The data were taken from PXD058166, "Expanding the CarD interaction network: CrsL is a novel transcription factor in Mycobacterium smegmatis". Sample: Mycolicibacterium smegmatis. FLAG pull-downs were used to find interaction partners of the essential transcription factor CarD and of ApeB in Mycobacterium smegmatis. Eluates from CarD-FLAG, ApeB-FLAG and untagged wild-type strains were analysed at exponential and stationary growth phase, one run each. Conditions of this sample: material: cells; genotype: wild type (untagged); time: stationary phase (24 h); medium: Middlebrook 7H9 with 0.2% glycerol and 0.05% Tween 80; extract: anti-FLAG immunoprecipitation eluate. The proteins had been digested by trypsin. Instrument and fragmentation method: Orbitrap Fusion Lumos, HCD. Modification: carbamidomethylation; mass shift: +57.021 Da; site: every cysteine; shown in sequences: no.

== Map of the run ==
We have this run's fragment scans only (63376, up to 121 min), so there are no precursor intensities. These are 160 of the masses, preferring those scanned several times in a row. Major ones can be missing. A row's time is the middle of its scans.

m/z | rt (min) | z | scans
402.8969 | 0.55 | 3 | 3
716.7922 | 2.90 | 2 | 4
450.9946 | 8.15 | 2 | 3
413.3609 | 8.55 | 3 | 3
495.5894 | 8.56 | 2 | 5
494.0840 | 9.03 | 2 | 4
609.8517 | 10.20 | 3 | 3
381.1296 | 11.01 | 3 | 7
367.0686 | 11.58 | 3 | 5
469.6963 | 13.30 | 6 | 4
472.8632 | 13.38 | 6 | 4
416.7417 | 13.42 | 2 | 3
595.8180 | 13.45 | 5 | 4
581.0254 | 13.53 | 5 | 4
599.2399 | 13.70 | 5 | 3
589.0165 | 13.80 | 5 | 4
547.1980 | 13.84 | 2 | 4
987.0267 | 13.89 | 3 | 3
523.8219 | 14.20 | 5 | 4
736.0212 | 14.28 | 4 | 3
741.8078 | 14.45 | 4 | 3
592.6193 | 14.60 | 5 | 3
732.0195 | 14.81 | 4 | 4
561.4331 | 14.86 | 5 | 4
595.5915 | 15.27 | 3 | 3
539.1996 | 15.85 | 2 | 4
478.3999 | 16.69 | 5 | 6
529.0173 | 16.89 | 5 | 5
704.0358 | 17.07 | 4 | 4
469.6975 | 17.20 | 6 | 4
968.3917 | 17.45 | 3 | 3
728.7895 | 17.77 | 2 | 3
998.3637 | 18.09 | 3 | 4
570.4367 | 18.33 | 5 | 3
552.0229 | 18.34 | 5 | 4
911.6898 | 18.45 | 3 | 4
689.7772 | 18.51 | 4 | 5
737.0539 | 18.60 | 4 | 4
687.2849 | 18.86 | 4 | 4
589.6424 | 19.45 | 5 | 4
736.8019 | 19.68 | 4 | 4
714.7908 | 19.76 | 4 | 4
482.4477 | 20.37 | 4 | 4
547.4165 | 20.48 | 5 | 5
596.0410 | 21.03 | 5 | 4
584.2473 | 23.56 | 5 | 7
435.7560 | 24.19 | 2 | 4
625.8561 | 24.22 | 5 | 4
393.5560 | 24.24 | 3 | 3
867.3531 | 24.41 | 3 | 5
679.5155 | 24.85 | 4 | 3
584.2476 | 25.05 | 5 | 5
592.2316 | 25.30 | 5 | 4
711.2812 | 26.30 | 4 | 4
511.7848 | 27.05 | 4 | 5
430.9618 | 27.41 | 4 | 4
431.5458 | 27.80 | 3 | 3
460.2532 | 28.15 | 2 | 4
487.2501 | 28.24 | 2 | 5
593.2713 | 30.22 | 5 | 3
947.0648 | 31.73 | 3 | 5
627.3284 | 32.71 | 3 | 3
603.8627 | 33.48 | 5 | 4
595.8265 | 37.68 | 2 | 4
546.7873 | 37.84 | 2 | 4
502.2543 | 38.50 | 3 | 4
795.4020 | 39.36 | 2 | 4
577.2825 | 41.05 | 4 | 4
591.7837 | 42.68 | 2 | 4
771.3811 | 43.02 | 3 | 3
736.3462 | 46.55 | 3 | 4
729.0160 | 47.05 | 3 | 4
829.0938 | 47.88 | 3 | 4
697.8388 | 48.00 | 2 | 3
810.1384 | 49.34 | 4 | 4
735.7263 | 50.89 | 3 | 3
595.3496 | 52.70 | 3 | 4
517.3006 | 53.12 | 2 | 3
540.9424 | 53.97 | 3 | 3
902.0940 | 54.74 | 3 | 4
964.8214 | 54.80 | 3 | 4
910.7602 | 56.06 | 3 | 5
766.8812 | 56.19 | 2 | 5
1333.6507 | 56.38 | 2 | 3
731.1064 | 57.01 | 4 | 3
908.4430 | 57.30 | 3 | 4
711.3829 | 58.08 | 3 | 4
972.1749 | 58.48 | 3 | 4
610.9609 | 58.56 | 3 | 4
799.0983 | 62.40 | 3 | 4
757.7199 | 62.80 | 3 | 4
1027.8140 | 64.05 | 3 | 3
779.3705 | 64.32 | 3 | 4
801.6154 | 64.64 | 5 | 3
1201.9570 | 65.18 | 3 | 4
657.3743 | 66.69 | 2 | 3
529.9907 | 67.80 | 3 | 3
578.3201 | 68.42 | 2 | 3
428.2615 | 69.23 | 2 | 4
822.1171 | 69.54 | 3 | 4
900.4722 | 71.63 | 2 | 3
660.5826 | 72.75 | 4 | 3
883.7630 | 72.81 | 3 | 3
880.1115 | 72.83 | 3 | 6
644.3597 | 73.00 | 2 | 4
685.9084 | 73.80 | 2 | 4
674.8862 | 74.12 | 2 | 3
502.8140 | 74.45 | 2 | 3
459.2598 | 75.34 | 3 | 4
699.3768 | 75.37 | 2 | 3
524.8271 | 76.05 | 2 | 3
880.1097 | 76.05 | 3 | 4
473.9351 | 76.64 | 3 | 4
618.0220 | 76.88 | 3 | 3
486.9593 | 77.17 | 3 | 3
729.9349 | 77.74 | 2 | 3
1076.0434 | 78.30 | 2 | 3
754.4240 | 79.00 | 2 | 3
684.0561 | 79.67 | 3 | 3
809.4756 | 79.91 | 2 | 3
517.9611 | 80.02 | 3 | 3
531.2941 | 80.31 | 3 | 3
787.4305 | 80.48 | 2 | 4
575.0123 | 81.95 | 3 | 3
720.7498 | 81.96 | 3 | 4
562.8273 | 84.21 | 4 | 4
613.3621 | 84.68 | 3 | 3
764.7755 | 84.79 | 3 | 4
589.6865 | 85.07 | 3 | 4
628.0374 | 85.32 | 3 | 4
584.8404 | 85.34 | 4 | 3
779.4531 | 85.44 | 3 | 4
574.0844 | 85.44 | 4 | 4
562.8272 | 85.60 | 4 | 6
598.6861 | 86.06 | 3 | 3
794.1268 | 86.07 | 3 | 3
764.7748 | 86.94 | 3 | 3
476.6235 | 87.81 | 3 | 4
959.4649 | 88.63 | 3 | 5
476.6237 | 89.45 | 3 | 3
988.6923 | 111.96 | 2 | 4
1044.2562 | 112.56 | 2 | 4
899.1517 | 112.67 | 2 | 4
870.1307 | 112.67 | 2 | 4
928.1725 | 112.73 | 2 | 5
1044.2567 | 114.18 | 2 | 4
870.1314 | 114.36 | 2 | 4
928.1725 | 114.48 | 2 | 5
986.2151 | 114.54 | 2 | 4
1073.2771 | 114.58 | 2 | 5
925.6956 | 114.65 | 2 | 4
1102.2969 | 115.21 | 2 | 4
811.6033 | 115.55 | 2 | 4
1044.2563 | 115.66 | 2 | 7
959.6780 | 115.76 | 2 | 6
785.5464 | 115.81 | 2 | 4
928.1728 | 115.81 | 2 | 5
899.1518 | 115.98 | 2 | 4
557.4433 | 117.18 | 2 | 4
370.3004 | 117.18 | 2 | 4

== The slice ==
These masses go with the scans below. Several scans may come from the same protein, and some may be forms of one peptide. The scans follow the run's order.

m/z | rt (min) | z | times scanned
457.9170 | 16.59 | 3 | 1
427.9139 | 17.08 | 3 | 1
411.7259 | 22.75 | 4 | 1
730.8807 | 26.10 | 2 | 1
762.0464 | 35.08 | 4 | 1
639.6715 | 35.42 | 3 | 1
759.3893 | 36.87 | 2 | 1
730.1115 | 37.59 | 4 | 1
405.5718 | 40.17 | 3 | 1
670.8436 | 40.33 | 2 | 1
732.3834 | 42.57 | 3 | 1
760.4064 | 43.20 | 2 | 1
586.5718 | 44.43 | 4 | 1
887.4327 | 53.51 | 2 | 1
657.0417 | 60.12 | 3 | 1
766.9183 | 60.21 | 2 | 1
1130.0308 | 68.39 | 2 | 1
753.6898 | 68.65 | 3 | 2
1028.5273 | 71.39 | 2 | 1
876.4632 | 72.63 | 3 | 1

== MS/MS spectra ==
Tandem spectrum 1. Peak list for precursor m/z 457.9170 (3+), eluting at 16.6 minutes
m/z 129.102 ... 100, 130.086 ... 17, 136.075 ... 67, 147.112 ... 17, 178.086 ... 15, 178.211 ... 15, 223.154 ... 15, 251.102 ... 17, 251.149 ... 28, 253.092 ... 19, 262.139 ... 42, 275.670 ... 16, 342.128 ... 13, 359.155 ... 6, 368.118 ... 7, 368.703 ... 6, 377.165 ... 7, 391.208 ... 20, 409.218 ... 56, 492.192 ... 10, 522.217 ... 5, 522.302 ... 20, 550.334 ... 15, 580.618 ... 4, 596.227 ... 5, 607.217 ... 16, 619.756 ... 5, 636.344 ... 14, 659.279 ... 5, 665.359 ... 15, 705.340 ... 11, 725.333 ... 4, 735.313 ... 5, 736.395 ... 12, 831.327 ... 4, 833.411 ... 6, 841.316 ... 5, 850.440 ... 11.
Sequences that fit: unassigned

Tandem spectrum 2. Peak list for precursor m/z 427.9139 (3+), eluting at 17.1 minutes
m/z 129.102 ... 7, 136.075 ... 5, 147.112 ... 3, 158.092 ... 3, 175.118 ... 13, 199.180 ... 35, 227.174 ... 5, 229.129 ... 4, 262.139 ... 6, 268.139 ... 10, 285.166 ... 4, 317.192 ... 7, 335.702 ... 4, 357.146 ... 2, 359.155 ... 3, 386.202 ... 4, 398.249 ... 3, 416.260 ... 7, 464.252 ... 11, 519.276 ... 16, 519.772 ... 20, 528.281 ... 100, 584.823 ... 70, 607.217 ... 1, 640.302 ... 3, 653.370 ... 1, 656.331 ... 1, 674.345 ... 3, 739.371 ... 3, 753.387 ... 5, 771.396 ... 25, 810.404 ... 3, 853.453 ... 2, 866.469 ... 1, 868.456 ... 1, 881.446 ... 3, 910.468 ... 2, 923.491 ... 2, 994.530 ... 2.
Sequences that fit:
1. LLQRPEEVAAR (prob. 99%)
Source protein: Small ribosomal subunit protein uS5 (rpsE, A0QSG6)
Peaks accounted for:
175.12	y1
317.19	y3
416.26	y4
674.35	y6
771.40	y7
386.20	y7^2+
464.25	y8^2+
528.28	y9^2+
584.82	y10^2+
227.17	b2
866.47	b7
158.09	y1-NH3
229.13	y2-NH3
398.25	y4-H2O
656.33	y6-H2O
753.39	y7-H2O
910.47	y8-NH3
519.28	y9-H2O^2+
519.77	y9-NH3^2+
199.18	a2
285.17	internal QR

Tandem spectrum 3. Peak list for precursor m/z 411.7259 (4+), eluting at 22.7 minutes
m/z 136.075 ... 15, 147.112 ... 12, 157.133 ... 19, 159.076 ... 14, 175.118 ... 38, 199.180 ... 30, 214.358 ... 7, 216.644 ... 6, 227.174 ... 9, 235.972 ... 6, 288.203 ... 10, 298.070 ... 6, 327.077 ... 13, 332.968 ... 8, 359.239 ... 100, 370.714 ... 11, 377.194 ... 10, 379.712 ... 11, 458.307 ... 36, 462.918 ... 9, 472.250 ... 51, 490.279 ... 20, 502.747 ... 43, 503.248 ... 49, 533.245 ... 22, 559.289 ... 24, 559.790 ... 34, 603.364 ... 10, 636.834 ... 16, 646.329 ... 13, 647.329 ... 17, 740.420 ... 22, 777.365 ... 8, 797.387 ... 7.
Sequences that fit:
1. SAVPQGQHVHLLMAR (prob. 98%)
Source protein: Secreted protein (MSMEG_1837, A0QTG9)
Peaks accounted for:
175.12	y1
377.19	y3
490.28	y4
603.36	y5
740.42	y6
370.71	y6^2+
462.92	y12^3+
159.08	b2
636.83	y11-NH3^2+

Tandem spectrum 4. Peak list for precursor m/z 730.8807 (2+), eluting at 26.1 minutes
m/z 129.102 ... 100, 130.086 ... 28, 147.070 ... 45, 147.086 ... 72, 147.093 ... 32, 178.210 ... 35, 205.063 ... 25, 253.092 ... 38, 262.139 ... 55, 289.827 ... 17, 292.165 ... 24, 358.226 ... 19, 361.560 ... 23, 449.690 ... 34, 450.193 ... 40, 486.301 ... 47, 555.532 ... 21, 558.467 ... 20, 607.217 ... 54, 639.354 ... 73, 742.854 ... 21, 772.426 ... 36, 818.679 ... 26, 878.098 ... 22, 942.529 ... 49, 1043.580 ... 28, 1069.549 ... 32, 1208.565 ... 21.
Sequences that fit:
1. GM[+15.9949]AAATGINATPTIR (prob. 90%)
Source protein: Serine-threonine protein kinase (MSMEG_2410, A0QV12)
Peaks accounted for:
486.30	y4
772.43	y7
942.53	y9
1043.58	y10
205.06	b2

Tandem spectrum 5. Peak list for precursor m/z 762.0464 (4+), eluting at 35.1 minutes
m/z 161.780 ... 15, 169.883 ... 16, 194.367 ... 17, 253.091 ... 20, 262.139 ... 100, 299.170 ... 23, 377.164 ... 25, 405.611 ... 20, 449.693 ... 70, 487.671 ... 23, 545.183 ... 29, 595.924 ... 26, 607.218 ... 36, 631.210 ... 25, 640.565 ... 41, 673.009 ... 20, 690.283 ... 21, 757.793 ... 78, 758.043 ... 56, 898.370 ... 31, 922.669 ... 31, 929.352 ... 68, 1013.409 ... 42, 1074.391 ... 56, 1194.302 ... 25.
Sequences that fit: not identified

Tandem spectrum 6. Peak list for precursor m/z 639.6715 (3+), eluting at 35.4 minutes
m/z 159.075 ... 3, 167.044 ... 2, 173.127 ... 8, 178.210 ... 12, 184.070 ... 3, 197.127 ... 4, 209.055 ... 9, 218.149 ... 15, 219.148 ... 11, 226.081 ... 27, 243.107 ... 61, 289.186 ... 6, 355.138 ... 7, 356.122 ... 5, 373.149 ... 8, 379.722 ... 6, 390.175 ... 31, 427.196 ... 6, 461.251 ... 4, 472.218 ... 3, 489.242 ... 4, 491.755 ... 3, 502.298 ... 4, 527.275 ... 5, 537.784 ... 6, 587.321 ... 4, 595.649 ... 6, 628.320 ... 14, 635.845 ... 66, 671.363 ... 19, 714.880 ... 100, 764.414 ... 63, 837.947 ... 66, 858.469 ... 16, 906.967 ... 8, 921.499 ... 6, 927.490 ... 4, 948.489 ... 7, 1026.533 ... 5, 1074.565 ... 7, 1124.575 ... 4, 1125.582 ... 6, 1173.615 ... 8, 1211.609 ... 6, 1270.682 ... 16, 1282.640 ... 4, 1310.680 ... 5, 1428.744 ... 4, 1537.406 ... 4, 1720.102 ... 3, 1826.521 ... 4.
Sequences that fit:
1. NQFVSAPVFGRPDAAAAAK (prob. 99%)
Source protein: 3-hydroxyisobutyrate dehydrogenase family protein (MSMEG_5884, A0R4M2)
Peaks accounted for:
218.15	y2
289.19	y3
502.30	y6
927.49	y10
1074.57	y11
537.78	y11^2+
587.32	y12^2+
1270.68	y13
635.85	y13^2+
671.36	y14^2+
1428.74	y15
714.88	y15^2+
764.41	y16^2+
837.95	y17^2+
243.11	b2
390.18	b3
489.24	b4
226.08	b2-NH3
373.15	b3-NH3
472.22	b4-NH3
461.25	a4
159.08	internal SA
197.13	internal PV

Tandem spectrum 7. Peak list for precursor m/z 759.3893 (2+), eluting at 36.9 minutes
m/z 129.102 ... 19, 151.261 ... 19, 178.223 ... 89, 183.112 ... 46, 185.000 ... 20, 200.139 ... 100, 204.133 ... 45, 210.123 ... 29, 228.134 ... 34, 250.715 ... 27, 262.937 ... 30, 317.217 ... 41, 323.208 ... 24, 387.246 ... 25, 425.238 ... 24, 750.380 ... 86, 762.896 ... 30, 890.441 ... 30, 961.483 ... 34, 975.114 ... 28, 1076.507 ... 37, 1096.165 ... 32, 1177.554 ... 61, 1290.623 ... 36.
Sequences that fit:
1. QVLTDAETDEVLGK (prob. 99%)
Source protein: Integration host factor (mIHF, A0QWS8)
Peaks accounted for:
204.13	y2
317.22	y3
890.44	y8
961.48	y9
1076.51	y10
1177.55	y11
228.13	b2
129.10	y1-H2O
210.12	b2-H2O
323.21	b3-H2O
425.24	b4-NH3
200.14	a2
750.38	precursor-H2O^2+

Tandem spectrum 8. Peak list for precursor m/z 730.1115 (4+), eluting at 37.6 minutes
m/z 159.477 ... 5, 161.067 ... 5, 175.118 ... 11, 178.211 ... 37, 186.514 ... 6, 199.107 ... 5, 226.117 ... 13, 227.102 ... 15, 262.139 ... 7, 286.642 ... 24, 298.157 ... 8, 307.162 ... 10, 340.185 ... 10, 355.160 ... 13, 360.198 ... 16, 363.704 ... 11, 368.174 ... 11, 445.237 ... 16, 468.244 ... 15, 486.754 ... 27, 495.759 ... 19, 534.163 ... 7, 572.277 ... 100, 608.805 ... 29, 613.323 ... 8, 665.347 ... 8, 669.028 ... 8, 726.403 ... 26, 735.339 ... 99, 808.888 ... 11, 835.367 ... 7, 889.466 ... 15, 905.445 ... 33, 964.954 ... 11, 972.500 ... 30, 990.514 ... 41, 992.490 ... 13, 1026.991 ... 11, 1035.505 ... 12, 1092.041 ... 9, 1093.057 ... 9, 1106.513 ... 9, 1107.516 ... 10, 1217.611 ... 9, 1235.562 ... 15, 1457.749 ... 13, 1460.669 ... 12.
Sequences that fit:
1. RFHTALYTPELQPQENSGIYPDNAR (prob. 99%)
Source protein: Serine-threonine protein kinase (MSMEG_2410, A0QV12)
Peaks accounted for:
175.12	y1
360.20	y3
572.28	y5
286.64	y5^2+
735.34	y6
368.17	y6^2+
905.45	y8
1106.51	y10
1235.56	y11
1460.67	y13
613.32	b5
307.16	b5^2+
726.40	b6
363.70	b6^2+
889.47	b7
445.24	b7^2+
990.51	b8
495.76	b8^2+
608.81	b10^2+
665.35	b11^2+
1457.75	b12
1035.51	b18^2+
1092.04	b19^2+
298.16	b5-H2O^2+
972.50	b8-H2O
486.75	b8-H2O^2+
1026.99	b18-NH3^2+
199.11	internal TP
226.12	internal QP
227.10	internal PE
340.19	internal PEL
355.16	internal PQE
468.24	internal PELQ
1107.52	y10 isotope

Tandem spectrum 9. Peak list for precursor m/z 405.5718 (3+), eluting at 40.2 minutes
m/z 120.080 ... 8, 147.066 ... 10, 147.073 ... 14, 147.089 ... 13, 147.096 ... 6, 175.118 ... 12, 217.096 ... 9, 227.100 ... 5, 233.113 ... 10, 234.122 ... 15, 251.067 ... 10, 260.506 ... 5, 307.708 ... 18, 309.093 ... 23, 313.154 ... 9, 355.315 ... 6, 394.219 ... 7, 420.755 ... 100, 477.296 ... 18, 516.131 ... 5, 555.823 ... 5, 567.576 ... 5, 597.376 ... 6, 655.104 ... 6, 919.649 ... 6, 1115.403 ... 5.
Sequences that fit:
1. NFLPELGLRR (prob. 85%)
Source protein: Thiamine pyrophosphate enzyme-like TPP-binding protein (MSMEI_4527, I7GCM1)
Peaks accounted for:
175.12	y1
307.71	y5^2+
420.76	y7^2+
477.30	y8^2+
597.38	y5-NH3
234.12	a2
120.08	immonium F

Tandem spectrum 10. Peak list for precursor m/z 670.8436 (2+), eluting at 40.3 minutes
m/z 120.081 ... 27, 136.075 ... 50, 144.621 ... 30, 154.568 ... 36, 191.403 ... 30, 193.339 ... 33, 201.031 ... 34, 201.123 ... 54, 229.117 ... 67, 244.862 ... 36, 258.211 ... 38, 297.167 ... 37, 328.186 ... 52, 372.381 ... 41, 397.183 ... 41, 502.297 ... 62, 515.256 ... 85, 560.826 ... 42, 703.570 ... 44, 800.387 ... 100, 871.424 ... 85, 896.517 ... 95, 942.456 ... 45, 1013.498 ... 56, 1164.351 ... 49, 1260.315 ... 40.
Sequences that fit:
1. DIVAAAGLDPENR (prob. 99%)
Source protein: ATP-dependent protease La (LON) domain subfamily protein (MSMEG_0839, A0QQQ5)
Peaks accounted for:
515.26	y4
800.39	y7
871.42	y8
942.46	y9
1013.50	y10
229.12	b2
328.19	b3
201.12	a2

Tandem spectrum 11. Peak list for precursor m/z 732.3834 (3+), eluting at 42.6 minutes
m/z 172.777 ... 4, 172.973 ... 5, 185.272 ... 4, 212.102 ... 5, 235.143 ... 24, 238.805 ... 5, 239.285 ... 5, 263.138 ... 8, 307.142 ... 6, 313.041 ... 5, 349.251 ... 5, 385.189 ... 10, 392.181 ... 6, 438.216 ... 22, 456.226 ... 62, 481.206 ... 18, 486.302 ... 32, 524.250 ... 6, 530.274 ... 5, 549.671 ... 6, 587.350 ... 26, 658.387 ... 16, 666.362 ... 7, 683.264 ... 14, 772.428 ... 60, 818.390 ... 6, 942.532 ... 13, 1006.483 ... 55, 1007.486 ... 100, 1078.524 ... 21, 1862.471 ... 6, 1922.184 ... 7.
Sequences that fit:
1. YVEMVKGMAAATGINATPTIR picked at isotope +1 (prob. 90%)
Source protein: Serine-threonine protein kinase (MSMEG_2410, A0QV12)
Peaks accounted for:
486.30	y4
587.35	y5
658.39	y6
772.43	y7
942.53	y9
263.14	b2
392.18	b3
235.14	a2

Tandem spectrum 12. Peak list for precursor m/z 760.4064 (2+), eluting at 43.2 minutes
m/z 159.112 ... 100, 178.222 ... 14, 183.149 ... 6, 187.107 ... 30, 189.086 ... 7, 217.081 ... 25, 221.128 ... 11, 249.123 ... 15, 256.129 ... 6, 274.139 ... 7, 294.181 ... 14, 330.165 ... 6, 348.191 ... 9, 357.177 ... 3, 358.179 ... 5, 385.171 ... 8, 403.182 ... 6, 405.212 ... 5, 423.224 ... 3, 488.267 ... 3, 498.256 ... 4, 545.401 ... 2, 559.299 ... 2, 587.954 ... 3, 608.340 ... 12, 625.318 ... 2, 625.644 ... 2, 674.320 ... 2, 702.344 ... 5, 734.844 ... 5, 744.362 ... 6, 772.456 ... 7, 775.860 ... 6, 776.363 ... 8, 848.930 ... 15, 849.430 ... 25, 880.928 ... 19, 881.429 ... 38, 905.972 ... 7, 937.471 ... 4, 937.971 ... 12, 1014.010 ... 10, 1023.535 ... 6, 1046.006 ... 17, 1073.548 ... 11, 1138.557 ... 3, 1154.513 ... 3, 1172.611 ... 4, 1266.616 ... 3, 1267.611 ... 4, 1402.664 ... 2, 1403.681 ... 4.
Sequences that fit:
1. TFVVGDEPSAASLVK (prob. 90%)
Source protein: 3-hydroxyisobutyrate dehydrogenase family protein (MSMEG_5884, A0R4M2)
Peaks accounted for:
772.46	y8
1073.55	y11
1172.61	y12
249.12	b2
348.19	b3
221.13	a2

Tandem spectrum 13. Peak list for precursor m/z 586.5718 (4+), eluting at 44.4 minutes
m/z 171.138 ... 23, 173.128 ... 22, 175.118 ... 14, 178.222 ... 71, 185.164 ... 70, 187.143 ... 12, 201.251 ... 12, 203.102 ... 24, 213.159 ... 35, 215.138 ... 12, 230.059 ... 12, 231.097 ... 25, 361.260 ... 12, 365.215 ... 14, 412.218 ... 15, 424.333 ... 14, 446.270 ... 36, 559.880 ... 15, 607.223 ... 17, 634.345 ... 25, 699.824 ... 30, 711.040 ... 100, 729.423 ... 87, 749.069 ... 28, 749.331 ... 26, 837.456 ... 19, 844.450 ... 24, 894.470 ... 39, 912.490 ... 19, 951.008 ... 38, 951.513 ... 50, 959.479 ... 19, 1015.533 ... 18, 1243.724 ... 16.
Sequences that fit:
1. VLTELDLLRPHPDDPSVTAVR (prob. 90%)
Source protein: Glutamate racemase (murI, A0R1X0)
Peaks accounted for:
175.12	y1
446.27	y4
729.42	y7
365.22	y7^2+
844.45	y8
959.48	y9
894.47	y16^2+
951.01	y17^2+
634.35	y17^3+
1015.53	y18^2+
711.04	y19^3+
213.16	b2
185.16	a2
187.14	internal LT-CO
203.10	internal TE-CO
215.14	internal LT
231.10	internal TE
951.51	y17^2+ isotope

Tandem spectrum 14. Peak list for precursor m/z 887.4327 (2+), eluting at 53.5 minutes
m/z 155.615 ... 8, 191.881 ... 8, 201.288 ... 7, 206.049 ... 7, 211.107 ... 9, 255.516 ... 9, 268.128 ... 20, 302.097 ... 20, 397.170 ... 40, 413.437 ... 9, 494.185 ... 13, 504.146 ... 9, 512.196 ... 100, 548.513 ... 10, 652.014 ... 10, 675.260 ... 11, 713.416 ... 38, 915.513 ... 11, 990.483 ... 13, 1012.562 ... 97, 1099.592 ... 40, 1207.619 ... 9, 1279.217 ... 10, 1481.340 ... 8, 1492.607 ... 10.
Sequences that fit:
1. IN[-17.0265]GEDYSPTTPDALVAK (prob. 70%)
Source protein: Serine-threonine protein kinase (MSMEG_2410, A0QV12), if the peptide is right
Peaks accounted for:
713.42	y7
915.51	y9
1012.56	y10
1099.59	y11
211.11	b2
268.13	b3
397.17	b4
512.20	b5
675.26	b6
494.19	b5-H2O
302.10	internal GED

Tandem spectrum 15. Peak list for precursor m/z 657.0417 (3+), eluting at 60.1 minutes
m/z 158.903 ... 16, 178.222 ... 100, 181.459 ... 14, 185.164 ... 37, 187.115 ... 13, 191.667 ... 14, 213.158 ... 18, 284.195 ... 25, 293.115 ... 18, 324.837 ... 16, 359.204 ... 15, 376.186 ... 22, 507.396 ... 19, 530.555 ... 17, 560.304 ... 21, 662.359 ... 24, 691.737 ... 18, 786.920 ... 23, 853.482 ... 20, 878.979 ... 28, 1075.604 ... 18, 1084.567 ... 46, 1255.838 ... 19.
Sequences that fit:
1. IVALFDLIGEASGKPVPSR (prob. 90%)
Source protein: ATP-dependent protease La (LON) domain subfamily protein (MSMEG_0839, A0QQQ5)
Peaks accounted for:
359.20	y3
1084.57	y11
786.92	y15^2+
878.98	y17^2+
213.16	b2
284.20	b3
185.16	a2
376.19	internal LFD

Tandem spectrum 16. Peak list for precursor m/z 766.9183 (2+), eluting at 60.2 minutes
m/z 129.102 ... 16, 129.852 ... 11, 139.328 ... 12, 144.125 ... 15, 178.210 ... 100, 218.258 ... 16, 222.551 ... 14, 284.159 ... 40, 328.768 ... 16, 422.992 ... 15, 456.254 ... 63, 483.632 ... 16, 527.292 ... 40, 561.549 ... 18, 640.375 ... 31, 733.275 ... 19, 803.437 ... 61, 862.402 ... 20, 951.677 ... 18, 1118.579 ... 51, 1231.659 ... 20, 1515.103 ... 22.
Sequences that fit:
1. TSLLDSLYLAPSPR (prob. 90%)
Source protein: Secreted protein (MSMEG_1837, A0QTG9)
Peaks accounted for:
456.25	y4
527.29	y5
640.38	y6
803.44	y7
1118.58	y10
1231.66	y11
284.16	b3-H2O

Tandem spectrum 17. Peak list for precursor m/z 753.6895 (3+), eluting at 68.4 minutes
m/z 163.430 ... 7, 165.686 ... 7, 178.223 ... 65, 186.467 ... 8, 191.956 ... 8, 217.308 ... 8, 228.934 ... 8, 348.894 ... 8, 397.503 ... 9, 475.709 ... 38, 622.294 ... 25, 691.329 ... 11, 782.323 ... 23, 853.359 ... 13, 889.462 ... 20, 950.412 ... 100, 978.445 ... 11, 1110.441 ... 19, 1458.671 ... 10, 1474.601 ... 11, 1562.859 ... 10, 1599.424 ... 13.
Sequences that fit:
1. VVLGLYEDFLCPACGNFER (prob. 90%)
Source protein: Serine-threonine protein kinase (MSMEG_2410, A0QV12)
Peaks accounted for:
622.29	y5
782.32	y6
853.36	y7
950.41	y8
475.71	y8^2+
1110.44	y9
889.46	b8

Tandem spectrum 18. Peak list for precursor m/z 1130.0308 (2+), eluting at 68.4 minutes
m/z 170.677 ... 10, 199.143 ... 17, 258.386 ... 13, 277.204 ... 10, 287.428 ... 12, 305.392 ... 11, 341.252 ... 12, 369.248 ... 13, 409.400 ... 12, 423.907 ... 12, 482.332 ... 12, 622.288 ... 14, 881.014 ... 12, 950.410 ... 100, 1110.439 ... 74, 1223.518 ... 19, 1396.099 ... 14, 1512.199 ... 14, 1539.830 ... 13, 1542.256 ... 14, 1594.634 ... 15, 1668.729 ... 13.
The same neutral mass as scan 17, at another charge and at about the same time. Recurring here: that scan's y5, y8 and y9.
Sequences that fit:
1. VVLGLYEDFLCPACGNFER (prob. 90%)
Source protein: Serine-threonine protein kinase (MSMEG_2410, A0QV12)
Peaks accounted for:
622.29	y5
950.41	y8
1110.44	y9
1223.52	y10
199.14	b2
369.25	b4
482.33	b5
341.25	a4

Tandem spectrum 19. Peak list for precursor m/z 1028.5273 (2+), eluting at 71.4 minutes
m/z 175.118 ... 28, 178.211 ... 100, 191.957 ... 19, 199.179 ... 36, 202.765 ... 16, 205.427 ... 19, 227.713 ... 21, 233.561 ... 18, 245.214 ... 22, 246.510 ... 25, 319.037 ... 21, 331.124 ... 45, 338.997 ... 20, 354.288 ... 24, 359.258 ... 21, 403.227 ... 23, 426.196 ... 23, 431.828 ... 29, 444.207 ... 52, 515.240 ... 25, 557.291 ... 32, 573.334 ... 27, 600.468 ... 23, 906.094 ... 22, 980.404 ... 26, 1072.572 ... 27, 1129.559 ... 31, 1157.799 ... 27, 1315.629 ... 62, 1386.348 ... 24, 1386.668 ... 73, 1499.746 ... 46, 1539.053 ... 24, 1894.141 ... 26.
Sequences that fit:
1. LIDSGAIAADYYMVGILDR (prob. 90%)
Source protein: Serine-threonine protein kinase (MSMEG_2410, A0QV12)
Peaks accounted for:
175.12	y1
403.23	y3
573.33	y5
1129.56	y9
1315.63	y11
1386.67	y12
1499.75	y13
557.29	b6
199.18	a2
331.12	internal DSGA

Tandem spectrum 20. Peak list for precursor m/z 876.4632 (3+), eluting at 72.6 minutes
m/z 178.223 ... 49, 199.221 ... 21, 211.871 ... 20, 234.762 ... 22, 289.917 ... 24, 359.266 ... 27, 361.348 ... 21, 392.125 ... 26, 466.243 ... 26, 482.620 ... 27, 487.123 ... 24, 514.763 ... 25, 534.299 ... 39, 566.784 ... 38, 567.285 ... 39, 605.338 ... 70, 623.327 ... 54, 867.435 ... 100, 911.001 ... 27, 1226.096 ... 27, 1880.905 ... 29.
Sequences that fit:
1. AGVDKQQYLELLTSTLFDAPVYR (prob. 60%)
Source protein: 3-hydroxyisobutyrate dehydrogenase family protein (MSMEG_5884, A0R4M2), if the peptide is right
Peaks accounted for:
534.30	y4
605.34	y5
867.44	y7
566.78	b10^2+
623.33	b11^2+
567.29	b10^2+ isotope

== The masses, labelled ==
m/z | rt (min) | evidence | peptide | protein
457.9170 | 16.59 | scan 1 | not assigned | -
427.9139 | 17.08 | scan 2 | LLQRPEEVAAR | rpsE
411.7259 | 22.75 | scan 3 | SAVPQGQHVHLLMAR | Secreted protein (A0QTG9)
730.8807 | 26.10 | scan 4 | GM[+15.9949]AAATGINATPTIR | Serine-threonine protein kinase (A0QV12)
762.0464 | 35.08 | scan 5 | not assigned | -
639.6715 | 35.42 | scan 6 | NQFVSAPVFGRPDAAAAAK | 3-hydroxyisobutyrate dehydrogenase family protein (A0R4M2)
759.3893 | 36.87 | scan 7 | QVLTDAETDEVLGK | mIHF
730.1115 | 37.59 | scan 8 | RFHTALYTPELQPQENSGIYPDNAR | Serine-threonine protein kinase (A0QV12)
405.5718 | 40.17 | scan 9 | NFLPELGLRR | Thiamine pyrophosphate enzyme-like TPP-binding protein (I7GCM1)
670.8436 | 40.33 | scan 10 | DIVAAAGLDPENR | ATP-dependent protease La (LON) domain subfamily protein (A0QQQ5)
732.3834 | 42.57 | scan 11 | YVEMVKGMAAATGINATPTIR picked at isotope +1 | Serine-threonine protein kinase (A0QV12)
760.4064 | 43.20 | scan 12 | TFVVGDEPSAASLVK | 3-hydroxyisobutyrate dehydrogenase family protein (A0R4M2)
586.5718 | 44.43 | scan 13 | VLTELDLLRPHPDDPSVTAVR | murI
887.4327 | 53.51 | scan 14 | IN[-17.0265]GEDYSPTTPDALVAK (uncertain) | Serine-threonine protein kinase (A0QV12), if the peptide is right
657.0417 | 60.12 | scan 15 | IVALFDLIGEASGKPVPSR | ATP-dependent protease La (LON) domain subfamily protein (A0QQQ5)
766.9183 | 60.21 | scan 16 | TSLLDSLYLAPSPR | Secreted protein (A0QTG9)
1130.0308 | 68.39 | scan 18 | VVLGLYEDFLCPACGNFER | Serine-threonine protein kinase (A0QV12)
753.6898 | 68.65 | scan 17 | VVLGLYEDFLCPACGNFER | Serine-threonine protein kinase (A0QV12)
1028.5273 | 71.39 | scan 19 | LIDSGAIAADYYMVGILDR | Serine-threonine protein kinase (A0QV12)
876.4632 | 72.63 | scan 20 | AGVDKQQYLELLTSTLFDAPVYR (uncertain) | 3-hydroxyisobutyrate dehydrogenase family protein (A0R4M2), if the peptide is right

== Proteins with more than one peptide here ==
- Scans 3 and 16: 2 peptides of Secreted protein (MSMEG_1837, A0QTG9). These scans cover residues 59-73 and 425-438 of its 469 residues.
- Scans 4, 8, 11, 17, 18 and 19: 5 peptides of Serine-threonine protein kinase (MSMEG_2410, A0QV12). These scans cover residues 76-94, 103-121, 147-171 and 194-214 of its 242 residues. Scan 14 may belong here too.
- Scans 6 and 12: 2 peptides of 3-hydroxyisobutyrate dehydrogenase family protein (MSMEG_5884, A0R4M2). These scans cover residues 116-134 and 160-174 of its 299 residues. Scan 20 may belong here too.
- Scans 10 and 15: 2 peptides of ATP-dependent protease La (LON) domain subfamily protein (MSMEG_0839, A0QQQ5). These scans cover residues 129-160 of its 208 residues.